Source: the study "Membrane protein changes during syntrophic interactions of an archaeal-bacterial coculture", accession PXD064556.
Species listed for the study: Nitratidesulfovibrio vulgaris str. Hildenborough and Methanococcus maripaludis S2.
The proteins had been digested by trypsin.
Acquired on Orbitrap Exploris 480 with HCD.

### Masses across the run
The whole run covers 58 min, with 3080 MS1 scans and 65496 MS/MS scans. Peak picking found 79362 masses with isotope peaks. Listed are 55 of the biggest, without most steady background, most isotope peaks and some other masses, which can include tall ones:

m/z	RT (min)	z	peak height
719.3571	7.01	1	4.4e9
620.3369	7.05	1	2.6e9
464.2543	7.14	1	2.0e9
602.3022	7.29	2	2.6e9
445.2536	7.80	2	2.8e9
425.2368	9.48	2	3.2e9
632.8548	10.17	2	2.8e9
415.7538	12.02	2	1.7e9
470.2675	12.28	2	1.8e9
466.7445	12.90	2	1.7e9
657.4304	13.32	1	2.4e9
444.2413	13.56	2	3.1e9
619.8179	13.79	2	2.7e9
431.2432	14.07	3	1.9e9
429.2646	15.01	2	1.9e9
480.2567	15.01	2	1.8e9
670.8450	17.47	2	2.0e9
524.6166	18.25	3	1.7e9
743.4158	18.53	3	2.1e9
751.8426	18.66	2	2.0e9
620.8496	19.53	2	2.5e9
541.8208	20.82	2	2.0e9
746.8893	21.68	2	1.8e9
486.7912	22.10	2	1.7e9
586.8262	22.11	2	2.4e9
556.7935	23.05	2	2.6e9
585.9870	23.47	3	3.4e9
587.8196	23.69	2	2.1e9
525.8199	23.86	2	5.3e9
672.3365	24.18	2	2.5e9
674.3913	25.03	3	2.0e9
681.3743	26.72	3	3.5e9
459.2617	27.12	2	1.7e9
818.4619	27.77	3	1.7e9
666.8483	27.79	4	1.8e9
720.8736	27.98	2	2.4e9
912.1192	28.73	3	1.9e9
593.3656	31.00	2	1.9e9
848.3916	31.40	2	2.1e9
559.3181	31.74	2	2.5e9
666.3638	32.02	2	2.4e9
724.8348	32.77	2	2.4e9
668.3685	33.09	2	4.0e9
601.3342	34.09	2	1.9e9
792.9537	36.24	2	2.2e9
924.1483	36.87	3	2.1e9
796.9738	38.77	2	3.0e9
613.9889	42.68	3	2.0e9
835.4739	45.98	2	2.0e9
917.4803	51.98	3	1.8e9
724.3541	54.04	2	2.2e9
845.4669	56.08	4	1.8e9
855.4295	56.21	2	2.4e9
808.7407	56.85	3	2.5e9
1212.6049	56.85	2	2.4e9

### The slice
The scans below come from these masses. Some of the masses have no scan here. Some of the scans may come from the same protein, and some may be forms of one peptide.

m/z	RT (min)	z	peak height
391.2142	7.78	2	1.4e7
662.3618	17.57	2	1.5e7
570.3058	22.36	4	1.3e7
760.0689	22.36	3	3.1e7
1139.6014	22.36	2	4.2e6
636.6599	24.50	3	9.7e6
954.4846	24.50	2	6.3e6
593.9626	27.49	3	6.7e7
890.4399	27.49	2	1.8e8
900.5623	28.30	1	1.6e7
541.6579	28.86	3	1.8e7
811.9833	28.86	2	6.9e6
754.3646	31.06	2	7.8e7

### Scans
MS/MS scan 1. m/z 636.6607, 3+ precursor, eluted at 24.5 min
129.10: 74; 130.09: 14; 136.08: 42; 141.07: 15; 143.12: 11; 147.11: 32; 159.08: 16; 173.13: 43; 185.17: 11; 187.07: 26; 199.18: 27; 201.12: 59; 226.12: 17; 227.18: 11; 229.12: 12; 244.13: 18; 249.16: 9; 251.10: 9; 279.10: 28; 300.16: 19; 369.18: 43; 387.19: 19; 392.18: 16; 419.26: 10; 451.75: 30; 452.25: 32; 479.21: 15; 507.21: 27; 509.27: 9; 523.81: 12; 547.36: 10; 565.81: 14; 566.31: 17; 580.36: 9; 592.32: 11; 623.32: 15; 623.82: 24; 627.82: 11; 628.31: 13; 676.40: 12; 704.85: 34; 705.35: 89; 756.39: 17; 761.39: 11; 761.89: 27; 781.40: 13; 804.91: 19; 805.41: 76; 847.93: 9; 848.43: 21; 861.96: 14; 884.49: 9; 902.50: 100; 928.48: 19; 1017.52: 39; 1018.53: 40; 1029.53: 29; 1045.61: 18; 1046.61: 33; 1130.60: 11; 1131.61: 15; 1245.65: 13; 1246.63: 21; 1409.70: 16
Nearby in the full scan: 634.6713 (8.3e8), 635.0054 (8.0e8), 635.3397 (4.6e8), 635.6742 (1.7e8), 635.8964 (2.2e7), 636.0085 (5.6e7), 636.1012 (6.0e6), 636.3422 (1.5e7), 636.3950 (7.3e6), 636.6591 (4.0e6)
Interpretation: ADISIYDIDPEEKSGKK
Chance of being right: 0.99
Could also be: nothing close
What each peak is:
* 902.50 = y8
* 129.10 = y1-H2O
* 369.18 = b4-H2O
* 136.08 = Y immonium
* 1018.53 = y9 iso1
* 1017.52 = y9
* 704.85 = y12^2+
* 147.11 = y1
* 452.25 = y8^2+ iso1
* 451.75 = y8^2+
* 507.21 = internal YDID
* 187.07 = b2
* 804.91 = y14^2+
* 300.16 = b3
* 387.19 = b4
* 566.31 = y10^2+ iso1
* 392.18 = internal IYD
* 159.08 = a2
* 479.21 = internal SIYD
* 623.32 = y11^2+
* 1131.61 = y10 iso1
* 130.09 = y1-NH3
* 565.81 = y10^2+
* 1245.65 = y11
* 676.40 = y6
* 1130.60 = y10
* 761.39 = y13^2+
* 547.36 = y5
* 419.26 = y4
* 509.27 = y9^2+
* 884.49 = y8-H2O

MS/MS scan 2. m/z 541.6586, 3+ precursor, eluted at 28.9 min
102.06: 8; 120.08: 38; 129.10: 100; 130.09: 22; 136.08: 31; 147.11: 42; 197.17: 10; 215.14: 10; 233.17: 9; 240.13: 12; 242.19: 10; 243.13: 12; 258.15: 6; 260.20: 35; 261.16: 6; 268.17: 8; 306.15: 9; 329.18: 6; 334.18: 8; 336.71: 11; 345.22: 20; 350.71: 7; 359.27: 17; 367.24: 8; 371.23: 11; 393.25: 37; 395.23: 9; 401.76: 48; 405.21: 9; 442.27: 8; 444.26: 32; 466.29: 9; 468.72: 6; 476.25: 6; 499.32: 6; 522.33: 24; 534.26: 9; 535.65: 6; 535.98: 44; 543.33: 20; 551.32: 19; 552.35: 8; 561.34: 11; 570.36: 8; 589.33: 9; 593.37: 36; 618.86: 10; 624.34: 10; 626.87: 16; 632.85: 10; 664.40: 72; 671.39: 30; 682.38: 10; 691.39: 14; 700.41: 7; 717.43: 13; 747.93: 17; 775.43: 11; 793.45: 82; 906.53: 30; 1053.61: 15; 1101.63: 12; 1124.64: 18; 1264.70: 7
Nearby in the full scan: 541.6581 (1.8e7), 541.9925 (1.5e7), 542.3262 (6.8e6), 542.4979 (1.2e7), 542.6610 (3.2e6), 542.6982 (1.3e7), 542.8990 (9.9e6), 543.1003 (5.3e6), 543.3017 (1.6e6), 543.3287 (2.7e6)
Interpretation: KIEKAFLEAAYVLK
Chance of being right: 0.99
Could also be: nothing close
What each peak is:
* 129.10 = y1-H2O
* 793.45 = y7
* 664.40 = y6
* 535.98 = precursor-NH3^3+
* 147.11 = y1
* 120.08 = F immonium
* 593.37 = y5
* 260.20 = y2
* 136.08 = Y immonium
* 906.53 = y8
* 522.33 = y4
* 130.09 = y1-NH3
* 551.32 = b10^2+
* 1124.64 = y10
* 359.27 = y3
* 747.93 = y13^2+
* 626.87 = y11^2+
* 1053.61 = y9
* 691.39 = y12^2+
* 717.43 = b6
* 243.13 = internal IE
* 1101.63 = b10
* 240.13 = internal EK-H2O
* 775.43 = y7-H2O
* 371.23 = b3
* 682.38 = b12^2+
* 242.19 = b2
* 215.14 = internal IE-CO
* 632.85 = b11^2+
* 624.34 = b11-NH3^2+
* 233.17 = internal FL-CO
* 405.21 = internal AAYV
* 306.15 = internal AAY
* 552.35 = b5-H2O
* 334.18 = internal AYV
* 102.06 = E immonium
* 570.36 = b5
* 442.27 = internal IEKA
* 700.41 = b6-NH3
* 1264.70 = b11
* 350.71 = b6-NH3^2+
* 476.25 = internal EKAF
* 499.32 = b4
* 258.15 = internal EK
* 261.16 = internal FL
* 535.65 = precursor-H2O^3+
* 329.18 = internal EKA

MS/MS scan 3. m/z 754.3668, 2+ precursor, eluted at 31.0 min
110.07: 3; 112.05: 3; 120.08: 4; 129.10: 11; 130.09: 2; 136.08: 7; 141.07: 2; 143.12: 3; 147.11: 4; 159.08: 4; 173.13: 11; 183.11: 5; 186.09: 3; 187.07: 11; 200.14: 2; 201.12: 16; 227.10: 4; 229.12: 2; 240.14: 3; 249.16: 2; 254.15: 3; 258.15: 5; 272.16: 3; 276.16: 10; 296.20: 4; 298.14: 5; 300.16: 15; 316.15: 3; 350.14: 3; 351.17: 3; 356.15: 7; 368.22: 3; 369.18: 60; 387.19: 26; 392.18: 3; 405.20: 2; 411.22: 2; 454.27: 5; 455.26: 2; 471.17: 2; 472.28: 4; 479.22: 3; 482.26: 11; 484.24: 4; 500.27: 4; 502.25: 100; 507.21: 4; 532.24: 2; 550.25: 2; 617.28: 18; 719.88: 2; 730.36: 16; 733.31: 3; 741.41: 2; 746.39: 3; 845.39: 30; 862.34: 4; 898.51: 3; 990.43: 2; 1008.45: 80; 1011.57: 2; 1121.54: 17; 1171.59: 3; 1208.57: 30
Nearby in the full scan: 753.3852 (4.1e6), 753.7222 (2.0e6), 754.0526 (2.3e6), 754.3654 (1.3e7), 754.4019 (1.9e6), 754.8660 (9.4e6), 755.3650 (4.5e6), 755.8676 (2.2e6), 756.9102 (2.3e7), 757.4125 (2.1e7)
Compared with scan 1, this peptide measures about 400.24 Da lighter. Recurring here: scan 1's b2, b3, b4 and y1. Shifted by that mass: that scan's y6 to 276.16 (y2 here), y8 to 502.25 (y4 here), y9 to 617.28 (y5 here), y10 to 730.36 (y6 here), y11 to 845.39 (y7 here).
Interpretation: ADISIYDIDPEEK
Chance of being right: 0.99
Could also be: nothing close
What each peak is:
* 502.25 = y4
* 1008.45 = y8
* 369.18 = b4-H2O
* 845.39 = y7
* 1208.57 = y10
* 387.19 = b4
* 617.28 = y5
* 1121.54 = y9
* 730.36 = y6
* 201.12 = internal IS
* 300.16 = b3
* 482.26 = b5-H2O
* 187.07 = b2
* 173.13 = internal IS-CO
* 129.10 = y1-H2O
* 276.16 = y2
* 356.15 = internal PEE
* 136.08 = Y immonium
* 298.14 = internal DIS-H2O
* 258.15 = y2-H2O
* 183.11 = internal IS-H2O
* 147.11 = y1
* 500.27 = b5
* 484.24 = y4-H2O
* 472.28 = a5
* 227.10 = internal PE
* 159.08 = a2
* 272.16 = a3
* 316.15 = internal DIS
* 479.22 = internal SIYD
* 392.18 = internal IYD
* 130.09 = y1-NH3
* 229.12 = internal DI
* 405.20 = y3
* 471.17 = internal DPEE

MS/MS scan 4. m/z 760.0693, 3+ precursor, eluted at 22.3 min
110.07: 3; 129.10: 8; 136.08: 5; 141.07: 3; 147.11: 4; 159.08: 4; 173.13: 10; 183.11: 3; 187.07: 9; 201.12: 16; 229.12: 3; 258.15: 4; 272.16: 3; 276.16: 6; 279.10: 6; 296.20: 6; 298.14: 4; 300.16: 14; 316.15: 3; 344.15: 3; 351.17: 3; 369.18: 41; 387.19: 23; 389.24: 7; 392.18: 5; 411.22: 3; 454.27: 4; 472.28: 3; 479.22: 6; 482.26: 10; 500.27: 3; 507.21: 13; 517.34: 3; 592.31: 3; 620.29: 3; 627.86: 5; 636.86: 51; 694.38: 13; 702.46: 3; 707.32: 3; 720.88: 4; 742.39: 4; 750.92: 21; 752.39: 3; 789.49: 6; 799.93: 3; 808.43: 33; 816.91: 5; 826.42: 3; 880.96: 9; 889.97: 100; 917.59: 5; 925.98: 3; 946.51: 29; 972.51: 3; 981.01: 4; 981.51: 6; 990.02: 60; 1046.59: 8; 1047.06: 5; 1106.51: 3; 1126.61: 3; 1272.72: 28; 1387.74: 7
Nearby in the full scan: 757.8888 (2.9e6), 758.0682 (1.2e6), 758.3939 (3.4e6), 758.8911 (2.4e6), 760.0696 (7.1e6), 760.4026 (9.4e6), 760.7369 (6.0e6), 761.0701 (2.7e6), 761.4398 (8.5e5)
Compared with scan 1, this peptide measures about 370.23 Da heavier. The peaks in common include that scan's b2, b3, b4 and y1. Moved by the same mass, divided by the ion's charge: scan 1's y4 to 789.49 (y7 here), y8 to 1272.72 (y11 here), y8^2+ to 636.86 (y11^2+ here), y9 to 1387.74 (y12 here), y9^2+ to 694.38 (y12^2+ here).
Interpretation: ADISIYDIDPEEKSGKKIEK
Chance of being right: 0.99
Could also be: nothing close
What each peak is:
* 889.97 = y15^2+
* 990.02 = y17^2+
* 636.86 = y11^2+
* 369.18 = b4-H2O
* 808.43 = y14^2+
* 946.51 = y16^2+
* 1272.72 = y11
* 387.19 = b4
* 750.92 = y13^2+
* 201.12 = internal IS
* 300.16 = b3
* 694.38 = y12^2+
* 507.21 = internal YDID
* 482.26 = b5-H2O
* 173.13 = internal IS-CO
* 880.96 = y15-H2O^2+
* 187.07 = b2
* 129.10 = y1-H2O
* 389.24 = y3
* 1387.74 = y12
* 276.16 = y2
* 789.49 = y7
* 981.51 = y17-NH3^2+
* 279.10 = internal YD
* 479.22 = internal SIYD
* 136.08 = Y immonium
* 627.86 = y11-H2O^2+
* 392.18 = internal IYD
* 147.11 = y1
* 981.01 = y17-H2O^2+
* 258.15 = y2-H2O
* 298.14 = internal DIS-H2O
* 159.08 = a2
* 517.34 = y4
* 500.27 = b5
* 472.28 = a5
* 272.16 = a3
* 229.12 = internal DI
* 799.93 = y14-NH3^2+
* 316.15 = internal DIS
* 344.15 = internal DID
* 183.11 = internal IS-H2O

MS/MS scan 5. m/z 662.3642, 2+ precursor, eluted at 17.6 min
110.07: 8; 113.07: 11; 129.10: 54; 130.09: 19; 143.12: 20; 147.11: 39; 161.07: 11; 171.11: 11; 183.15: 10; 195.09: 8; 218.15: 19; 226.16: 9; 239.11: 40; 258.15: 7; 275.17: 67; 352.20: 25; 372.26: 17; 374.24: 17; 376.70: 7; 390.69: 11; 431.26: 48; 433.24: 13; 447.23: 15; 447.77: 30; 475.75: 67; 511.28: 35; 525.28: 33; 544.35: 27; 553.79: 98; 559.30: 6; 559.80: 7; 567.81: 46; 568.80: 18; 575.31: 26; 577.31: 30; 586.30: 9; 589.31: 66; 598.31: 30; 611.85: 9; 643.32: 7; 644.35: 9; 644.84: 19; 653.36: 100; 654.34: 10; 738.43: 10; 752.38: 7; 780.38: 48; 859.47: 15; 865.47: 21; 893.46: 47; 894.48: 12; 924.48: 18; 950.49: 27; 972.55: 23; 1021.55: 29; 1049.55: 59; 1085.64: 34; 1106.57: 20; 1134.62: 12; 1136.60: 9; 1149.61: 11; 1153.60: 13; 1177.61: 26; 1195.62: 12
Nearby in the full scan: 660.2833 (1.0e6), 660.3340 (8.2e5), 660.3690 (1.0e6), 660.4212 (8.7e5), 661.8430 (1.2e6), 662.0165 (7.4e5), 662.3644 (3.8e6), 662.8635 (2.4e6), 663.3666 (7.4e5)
Interpretation: GLSGDRGHLGVGAK
Chance of being right: 0.99
Could also be: nothing close
What each peak is:
* 653.36 = precursor-H2O^2+
* 553.79 = b12^2+
* 275.17 = y3
* 475.75 = b10^2+
* 589.31 = b13^2+
* 1049.55 = b11
* 129.10 = y1-H2O
* 431.26 = y5
* 780.38 = b8
* 893.46 = b9
* 147.11 = y1
* 525.28 = b11^2+
* 577.31 = y12^2+
* 447.77 = y9^2+
* 1021.55 = a11
* 950.49 = b10
* 544.35 = y6
* 1177.61 = b13
* 865.47 = a9
* 143.12 = a2
* 1106.57 = b12
* 130.09 = y1-NH3
* 218.15 = y2
* 374.24 = y4
* 447.23 = b9^2+
* 1153.60 = y12
* 171.11 = b2
* 390.69 = b8^2+
* 1149.61 = a13
* 738.43 = y8
* 586.30 = b6
* 195.09 = internal GH
* 110.07 = H immonium
* 752.38 = a8
* 643.32 = b7
* 258.15 = b3

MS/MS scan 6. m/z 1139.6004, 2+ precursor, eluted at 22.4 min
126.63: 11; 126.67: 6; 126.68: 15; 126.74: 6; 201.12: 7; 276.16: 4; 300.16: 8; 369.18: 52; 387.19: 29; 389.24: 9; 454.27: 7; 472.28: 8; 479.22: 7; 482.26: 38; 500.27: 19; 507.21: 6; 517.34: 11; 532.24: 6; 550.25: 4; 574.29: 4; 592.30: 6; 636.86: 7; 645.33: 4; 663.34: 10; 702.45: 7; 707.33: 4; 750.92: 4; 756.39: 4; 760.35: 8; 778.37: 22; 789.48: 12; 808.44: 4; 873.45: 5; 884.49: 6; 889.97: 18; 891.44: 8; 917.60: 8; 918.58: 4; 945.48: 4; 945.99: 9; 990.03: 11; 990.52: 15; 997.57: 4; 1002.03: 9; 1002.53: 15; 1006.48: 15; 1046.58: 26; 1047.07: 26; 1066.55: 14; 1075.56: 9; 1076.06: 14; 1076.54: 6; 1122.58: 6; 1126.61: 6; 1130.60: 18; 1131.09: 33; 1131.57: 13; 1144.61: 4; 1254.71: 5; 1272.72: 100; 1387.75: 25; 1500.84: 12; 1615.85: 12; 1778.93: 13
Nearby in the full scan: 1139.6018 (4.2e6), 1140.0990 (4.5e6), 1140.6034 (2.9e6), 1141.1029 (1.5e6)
Same neutral mass as scan 4, in a different charge state and at about the same time. The peaks in common include scan 4's y7, y11, y11^2+, y12, y13^2+, y14^2+, y15^2+ and y17^2+.
Interpretation: ADISIYDIDPEEKSGKKIEK
Chance of being right: 0.99
Could also be: nothing close
What each peak is:
* 1272.72 = y11
* 369.18 = b4-H2O
* 482.26 = b5-H2O
* 1131.09 = precursor-NH3^2+
* 387.19 = b4
* 1046.58 = y18^2+
* 1387.75 = y12
* 778.37 = b7
* 500.27 = b5
* 1130.60 = precursor-H2O^2+
* 889.97 = y15^2+
* 1006.48 = b9
* 1002.53 = b18^2+ iso1
* 990.52 = y17^2+ iso1
* 1066.55 = b19^2+
* 1778.93 = y15
* 1500.84 = y13
* 1615.85 = y14
* 789.48 = y7
* 517.34 = y4
* 990.03 = y17^2+
* 663.34 = b6
* 1002.03 = b18^2+
* 389.24 = y3
* 300.16 = b3
* 891.44 = b8
* 472.28 = a5
* 760.35 = b7-H2O
* 702.45 = y6
* 636.86 = y11^2+
* 201.12 = internal IS
* 479.22 = internal SIYD
* 507.21 = internal YDID
* 1254.71 = y11-H2O
* 873.45 = b8-H2O
* 808.44 = y14^2+
* 945.48 = b17^2+
* 276.16 = y2
* 645.33 = b6-H2O
* 750.92 = y13^2+

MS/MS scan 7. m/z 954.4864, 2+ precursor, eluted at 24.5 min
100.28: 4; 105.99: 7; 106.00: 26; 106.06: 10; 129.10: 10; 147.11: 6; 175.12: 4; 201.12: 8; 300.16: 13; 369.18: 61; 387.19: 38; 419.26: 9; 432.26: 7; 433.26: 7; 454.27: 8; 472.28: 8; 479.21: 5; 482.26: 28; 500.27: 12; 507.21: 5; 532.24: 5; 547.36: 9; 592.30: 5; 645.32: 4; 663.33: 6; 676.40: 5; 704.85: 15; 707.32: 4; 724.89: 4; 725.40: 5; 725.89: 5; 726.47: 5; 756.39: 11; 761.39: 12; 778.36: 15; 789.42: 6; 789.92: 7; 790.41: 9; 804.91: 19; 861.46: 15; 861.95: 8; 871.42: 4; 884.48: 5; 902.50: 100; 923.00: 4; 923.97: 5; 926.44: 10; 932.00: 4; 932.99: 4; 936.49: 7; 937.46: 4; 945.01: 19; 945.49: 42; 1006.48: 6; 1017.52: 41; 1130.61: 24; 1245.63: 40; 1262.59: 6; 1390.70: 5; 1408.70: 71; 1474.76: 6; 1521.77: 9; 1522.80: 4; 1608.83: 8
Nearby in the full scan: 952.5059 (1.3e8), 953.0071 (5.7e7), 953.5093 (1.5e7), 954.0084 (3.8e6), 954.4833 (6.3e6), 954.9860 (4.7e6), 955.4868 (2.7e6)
The same neutral mass as scan 1, in a different charge state and at about the same time. The peaks in common include scan 1's y6, y8, y9, y10, y11, y12^2+, y13^2+ and y14^2+.
Interpretation: ADISIYDIDPEEKSGKK
Chance of being right: 0.99
Could also be: nothing close
What each peak is:
* 902.50 = y8
* 1408.70 = y12
* 369.18 = b4-H2O
* 1017.52 = y9
* 1245.63 = y11
* 387.19 = b4
* 482.26 = b5-H2O
* 1130.61 = y10
* 804.91 = y14^2+
* 704.85 = y12^2+
* 861.46 = y15^2+
* 778.36 = b7
* 300.16 = b3
* 500.27 = b5
* 761.39 = y13^2+
* 129.10 = y1-H2O
* 419.26 = y4
* 547.36 = y5
* 472.28 = a5
* 1608.83 = y14
* 201.12 = internal IS
* 1006.48 = b9
* 147.11 = y1
* 663.33 = b6
* 884.48 = y8-H2O
* 676.40 = y6
* 507.21 = internal YDID
* 479.21 = internal SIYD
* 1390.70 = y12-H2O
* 645.32 = b6-H2O

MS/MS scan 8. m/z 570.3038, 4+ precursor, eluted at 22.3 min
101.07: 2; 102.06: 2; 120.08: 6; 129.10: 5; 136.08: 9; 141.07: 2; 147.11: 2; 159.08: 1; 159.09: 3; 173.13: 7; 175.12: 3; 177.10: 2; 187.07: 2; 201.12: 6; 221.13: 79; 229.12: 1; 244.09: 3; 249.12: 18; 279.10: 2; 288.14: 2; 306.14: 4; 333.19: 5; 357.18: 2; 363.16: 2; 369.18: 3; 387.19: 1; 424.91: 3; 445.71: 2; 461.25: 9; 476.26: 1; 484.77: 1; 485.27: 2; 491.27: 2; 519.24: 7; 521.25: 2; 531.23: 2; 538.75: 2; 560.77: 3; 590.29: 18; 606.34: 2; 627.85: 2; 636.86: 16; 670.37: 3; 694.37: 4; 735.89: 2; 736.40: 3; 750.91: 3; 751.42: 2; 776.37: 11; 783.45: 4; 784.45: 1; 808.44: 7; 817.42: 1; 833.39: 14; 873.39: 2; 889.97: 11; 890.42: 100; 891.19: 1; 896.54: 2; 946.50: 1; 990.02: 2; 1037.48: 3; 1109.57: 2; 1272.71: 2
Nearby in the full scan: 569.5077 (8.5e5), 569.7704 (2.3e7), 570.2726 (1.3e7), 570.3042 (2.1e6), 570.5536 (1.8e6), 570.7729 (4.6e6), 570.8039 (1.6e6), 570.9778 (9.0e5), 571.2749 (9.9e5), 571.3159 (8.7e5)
Same neutral mass as scan 4, at another charge and at about the same time. The peaks in common include that scan's y11, y11^2+, y12^2+, y13^2+, y14^2+, y15^2+, y16^2+ and y17^2+.
Interpretation: ADISIYDIDPEEKSGKKIEK
Chance of being right: 0.99
Could also be: nothing close
What each peak is:
* 636.86 = y11^2+
* 889.97 = y15^2+
* 136.08 = Y immonium
* 808.44 = y14^2+
* 129.10 = y1-H2O
* 694.37 = y12^2+
* 424.91 = y11^3+
* 750.91 = y13^2+
* 369.18 = b4-H2O
* 736.40 = y19^3+
* 627.85 = y11-H2O^2+
* 147.11 = y1
* 187.07 = b2
* 102.06 = E immonium
* 1272.71 = y11
* 990.02 = y17^2+
* 387.19 = b4
* 159.08 = a2
* 946.50 = y16^2+

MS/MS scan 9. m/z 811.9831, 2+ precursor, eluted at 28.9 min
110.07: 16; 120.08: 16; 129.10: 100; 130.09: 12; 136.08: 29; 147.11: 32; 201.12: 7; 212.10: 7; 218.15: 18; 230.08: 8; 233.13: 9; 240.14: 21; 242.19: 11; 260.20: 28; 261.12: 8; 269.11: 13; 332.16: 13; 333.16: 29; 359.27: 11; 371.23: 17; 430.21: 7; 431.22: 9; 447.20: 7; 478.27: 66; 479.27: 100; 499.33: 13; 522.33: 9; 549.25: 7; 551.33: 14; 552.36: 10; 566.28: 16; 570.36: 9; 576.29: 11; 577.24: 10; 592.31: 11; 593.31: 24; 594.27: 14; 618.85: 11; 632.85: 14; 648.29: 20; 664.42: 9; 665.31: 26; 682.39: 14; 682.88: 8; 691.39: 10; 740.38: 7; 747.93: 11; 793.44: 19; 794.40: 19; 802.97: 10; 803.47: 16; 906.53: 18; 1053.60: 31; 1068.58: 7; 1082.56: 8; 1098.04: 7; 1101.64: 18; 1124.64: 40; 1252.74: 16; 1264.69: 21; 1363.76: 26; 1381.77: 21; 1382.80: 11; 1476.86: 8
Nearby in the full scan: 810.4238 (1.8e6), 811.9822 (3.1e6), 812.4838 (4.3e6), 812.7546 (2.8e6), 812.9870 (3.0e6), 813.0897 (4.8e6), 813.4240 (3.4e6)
Same neutral mass as scan 2, at another charge and at about the same time. Shared peaks include that scan's y3, y4, y7, y8, y9, y10, y12^2+ and y13^2+.
Interpretation: KIEKAFLEAAYVLK
Chance of being right: 0.99
Could also be: nothing close
What each peak is:
* 129.10 = y1-H2O
* 1124.64 = y10
* 147.11 = y1
* 1053.60 = y9
* 136.08 = Y immonium
* 260.20 = y2
* 1363.76 = b12
* 1264.69 = b11
* 1381.77 = y12
* 793.44 = y7
* 906.53 = y8
* 1101.64 = b10
* 371.23 = b3
* 1252.74 = y11
* 120.08 = F immonium
* 803.47 = precursor-NH3^2+
* 632.85 = b11^2+
* 682.39 = b12^2+
* 499.33 = b4
* 130.09 = y1-NH3
* 242.19 = b2
* 359.27 = y3
* 747.93 = y13^2+
* 552.36 = b5-H2O
* 802.97 = precursor-H2O^2+
* 691.39 = y12^2+
* 570.36 = b5
* 522.33 = y4
* 1476.86 = b13
* 682.88 = y12-NH3^2+

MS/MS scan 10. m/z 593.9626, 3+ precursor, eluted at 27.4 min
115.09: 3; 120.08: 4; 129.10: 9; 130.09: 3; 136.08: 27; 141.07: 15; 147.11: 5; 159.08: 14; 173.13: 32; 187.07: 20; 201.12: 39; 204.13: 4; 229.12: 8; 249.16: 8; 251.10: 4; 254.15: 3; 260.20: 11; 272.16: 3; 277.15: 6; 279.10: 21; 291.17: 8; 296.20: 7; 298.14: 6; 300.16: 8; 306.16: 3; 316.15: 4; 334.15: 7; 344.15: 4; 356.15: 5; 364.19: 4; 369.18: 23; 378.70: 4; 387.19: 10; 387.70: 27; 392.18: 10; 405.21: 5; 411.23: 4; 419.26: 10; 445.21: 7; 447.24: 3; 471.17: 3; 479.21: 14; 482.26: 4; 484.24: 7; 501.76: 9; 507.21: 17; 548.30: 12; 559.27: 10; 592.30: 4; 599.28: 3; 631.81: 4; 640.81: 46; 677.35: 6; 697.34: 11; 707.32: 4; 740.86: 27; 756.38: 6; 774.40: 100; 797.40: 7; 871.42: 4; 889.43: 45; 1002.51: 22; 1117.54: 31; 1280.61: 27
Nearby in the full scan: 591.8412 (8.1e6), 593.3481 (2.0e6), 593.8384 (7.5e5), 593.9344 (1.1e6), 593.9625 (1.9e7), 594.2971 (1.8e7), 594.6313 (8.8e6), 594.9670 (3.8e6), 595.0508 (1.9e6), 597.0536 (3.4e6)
Relative to scan 7, the neutral mass is about 128.09 Da lighter. The peaks in common include scan 7's b3, b4 and y1. Moved by the same mass: scan 7's y4 to 291.17 (y3 here), y5 to 419.26 (y4 here), y6 to 548.30 (y5 here), y8 to 774.40 (y7 here), y9 to 889.43 (y8 here).
Interpretation: ADISIYDIDPEEKSGK
Chance of being right: 0.99
Could also be: nothing close
What each peak is:
* 774.40 = y7
* 640.81 = y11^2+
* 889.43 = y8
* 201.12 = internal IS
* 173.13 = internal IS-CO
* 1117.54 = y10
* 387.70 = y7^2+
* 740.86 = y13^2+
* 1280.61 = y11
* 136.08 = Y immonium
* 369.18 = b4-H2O
* 1002.51 = y9
* 279.10 = internal YD
* 187.07 = b2
* 507.21 = internal YDID
* 479.21 = internal SIYD
* 159.08 = a2
* 548.30 = y5
* 697.34 = y12^2+
* 559.27 = y10^2+
* 387.19 = b4
* 419.26 = y4
* 392.18 = internal IYD
* 129.10 = y1-H2O
* 501.76 = y9^2+
* 229.12 = internal DI
* 249.16 = internal IY-CO
* 300.16 = b3
* 291.17 = y3
* 445.21 = y8^2+
* 797.40 = y14^2+
* 484.24 = internal PEEK
* 298.14 = internal DIS-H2O
* 677.35 = y6
* 277.15 = internal IY
* 147.11 = y1
* 356.15 = internal PEE
* 316.15 = internal DIS
* 204.13 = y2
* 251.10 = internal YD-CO
* 364.19 = internal SIY
* 482.26 = b5-H2O
* 378.70 = y7-H2O^2+
* 344.15 = internal DID
* 871.42 = y8-H2O
* 471.17 = internal DPEE
* 272.16 = a3
* 130.09 = y1-NH3

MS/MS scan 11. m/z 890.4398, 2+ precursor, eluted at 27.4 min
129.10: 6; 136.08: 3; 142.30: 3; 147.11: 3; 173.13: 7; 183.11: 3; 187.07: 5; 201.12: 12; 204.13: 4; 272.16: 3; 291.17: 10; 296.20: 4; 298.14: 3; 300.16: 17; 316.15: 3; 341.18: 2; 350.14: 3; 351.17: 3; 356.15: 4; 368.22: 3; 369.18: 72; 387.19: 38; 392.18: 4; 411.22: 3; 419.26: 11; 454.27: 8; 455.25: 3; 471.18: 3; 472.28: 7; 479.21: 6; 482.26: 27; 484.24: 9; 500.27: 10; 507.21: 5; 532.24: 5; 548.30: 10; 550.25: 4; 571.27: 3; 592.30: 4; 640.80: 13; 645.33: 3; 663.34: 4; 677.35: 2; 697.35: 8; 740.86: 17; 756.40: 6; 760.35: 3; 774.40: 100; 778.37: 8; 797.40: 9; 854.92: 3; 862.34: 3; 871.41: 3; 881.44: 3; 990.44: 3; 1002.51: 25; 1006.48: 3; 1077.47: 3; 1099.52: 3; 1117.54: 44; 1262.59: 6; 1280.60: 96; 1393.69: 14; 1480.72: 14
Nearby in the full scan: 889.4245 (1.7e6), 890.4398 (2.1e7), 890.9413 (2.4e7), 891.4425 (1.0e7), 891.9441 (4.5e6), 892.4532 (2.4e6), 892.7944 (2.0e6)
The same neutral mass as scan 10, at another charge and at about the same time. Shared peaks include scan 10's y7, y9, y10, y11, y11^2+, y12^2+, y13^2+ and y14^2+.
Interpretation: ADISIYDIDPEEKSGK
Chance of being right: 0.99
Could also be: nothing close
What each peak is:
* 774.40 = y7
* 1280.60 = y11
* 369.18 = b4-H2O
* 1117.54 = y10
* 387.19 = b4
* 482.26 = b5-H2O
* 1002.51 = y9
* 300.16 = b3
* 740.86 = y13^2+
* 1480.72 = y13
* 1393.69 = y12
* 640.80 = y11^2+
* 201.12 = internal IS
* 419.26 = y4
* 548.30 = y5
* 291.17 = y3
* 500.27 = b5
* 484.24 = internal PEEK
* 797.40 = y14^2+
* 778.37 = b7
* 697.35 = y12^2+
* 472.28 = a5
* 173.13 = internal IS-CO
* 1262.59 = y11-H2O
* 129.10 = y1-H2O
* 479.21 = internal SIYD
* 756.40 = y7-H2O
* 187.07 = b2
* 507.21 = internal YDID
* 204.13 = y2
* 392.18 = internal IYD
* 663.34 = b6
* 356.15 = internal PEE
* 136.08 = Y immonium
* 272.16 = a3
* 645.33 = b6-H2O
* 760.35 = b7-H2O
* 316.15 = internal DIS
* 881.44 = precursor-H2O^2+
* 298.14 = internal DIS-H2O
* 147.11 = y1
* 1099.52 = y10-H2O
* 854.92 = y15^2+
* 471.18 = internal DPEE
* 1006.48 = b9
* 183.11 = internal IS-H2O
* 677.35 = y6

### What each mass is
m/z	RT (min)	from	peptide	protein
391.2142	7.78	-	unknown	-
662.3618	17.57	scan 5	GLSGDRGHLGVGAK	fwdA
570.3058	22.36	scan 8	ADISIYDIDPEEKSGKKIEK	fwdA
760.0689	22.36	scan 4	ADISIYDIDPEEKSGKKIEK	fwdA
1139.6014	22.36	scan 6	ADISIYDIDPEEKSGKKIEK	fwdA
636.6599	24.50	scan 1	ADISIYDIDPEEKSGKK	fwdA
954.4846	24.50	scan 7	ADISIYDIDPEEKSGKK	fwdA
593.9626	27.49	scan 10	ADISIYDIDPEEKSGK	fwdA
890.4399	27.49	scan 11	ADISIYDIDPEEKSGK	fwdA
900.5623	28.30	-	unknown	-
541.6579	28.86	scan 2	KIEKAFLEAAYVLK	fwdA
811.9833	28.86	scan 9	KIEKAFLEAAYVLK	fwdA
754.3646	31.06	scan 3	ADISIYDIDPEEK	fwdA

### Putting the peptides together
- Scans 1, 2, 3, 4, 5, 6, 7, 8, 9, 10 and 11: 6 peptides of Tungsten containing formylmethanofuran dehydrogenase, subunit A (fwdA, Q6LXU8). These scans cover residues 450-493 of its 567 residues.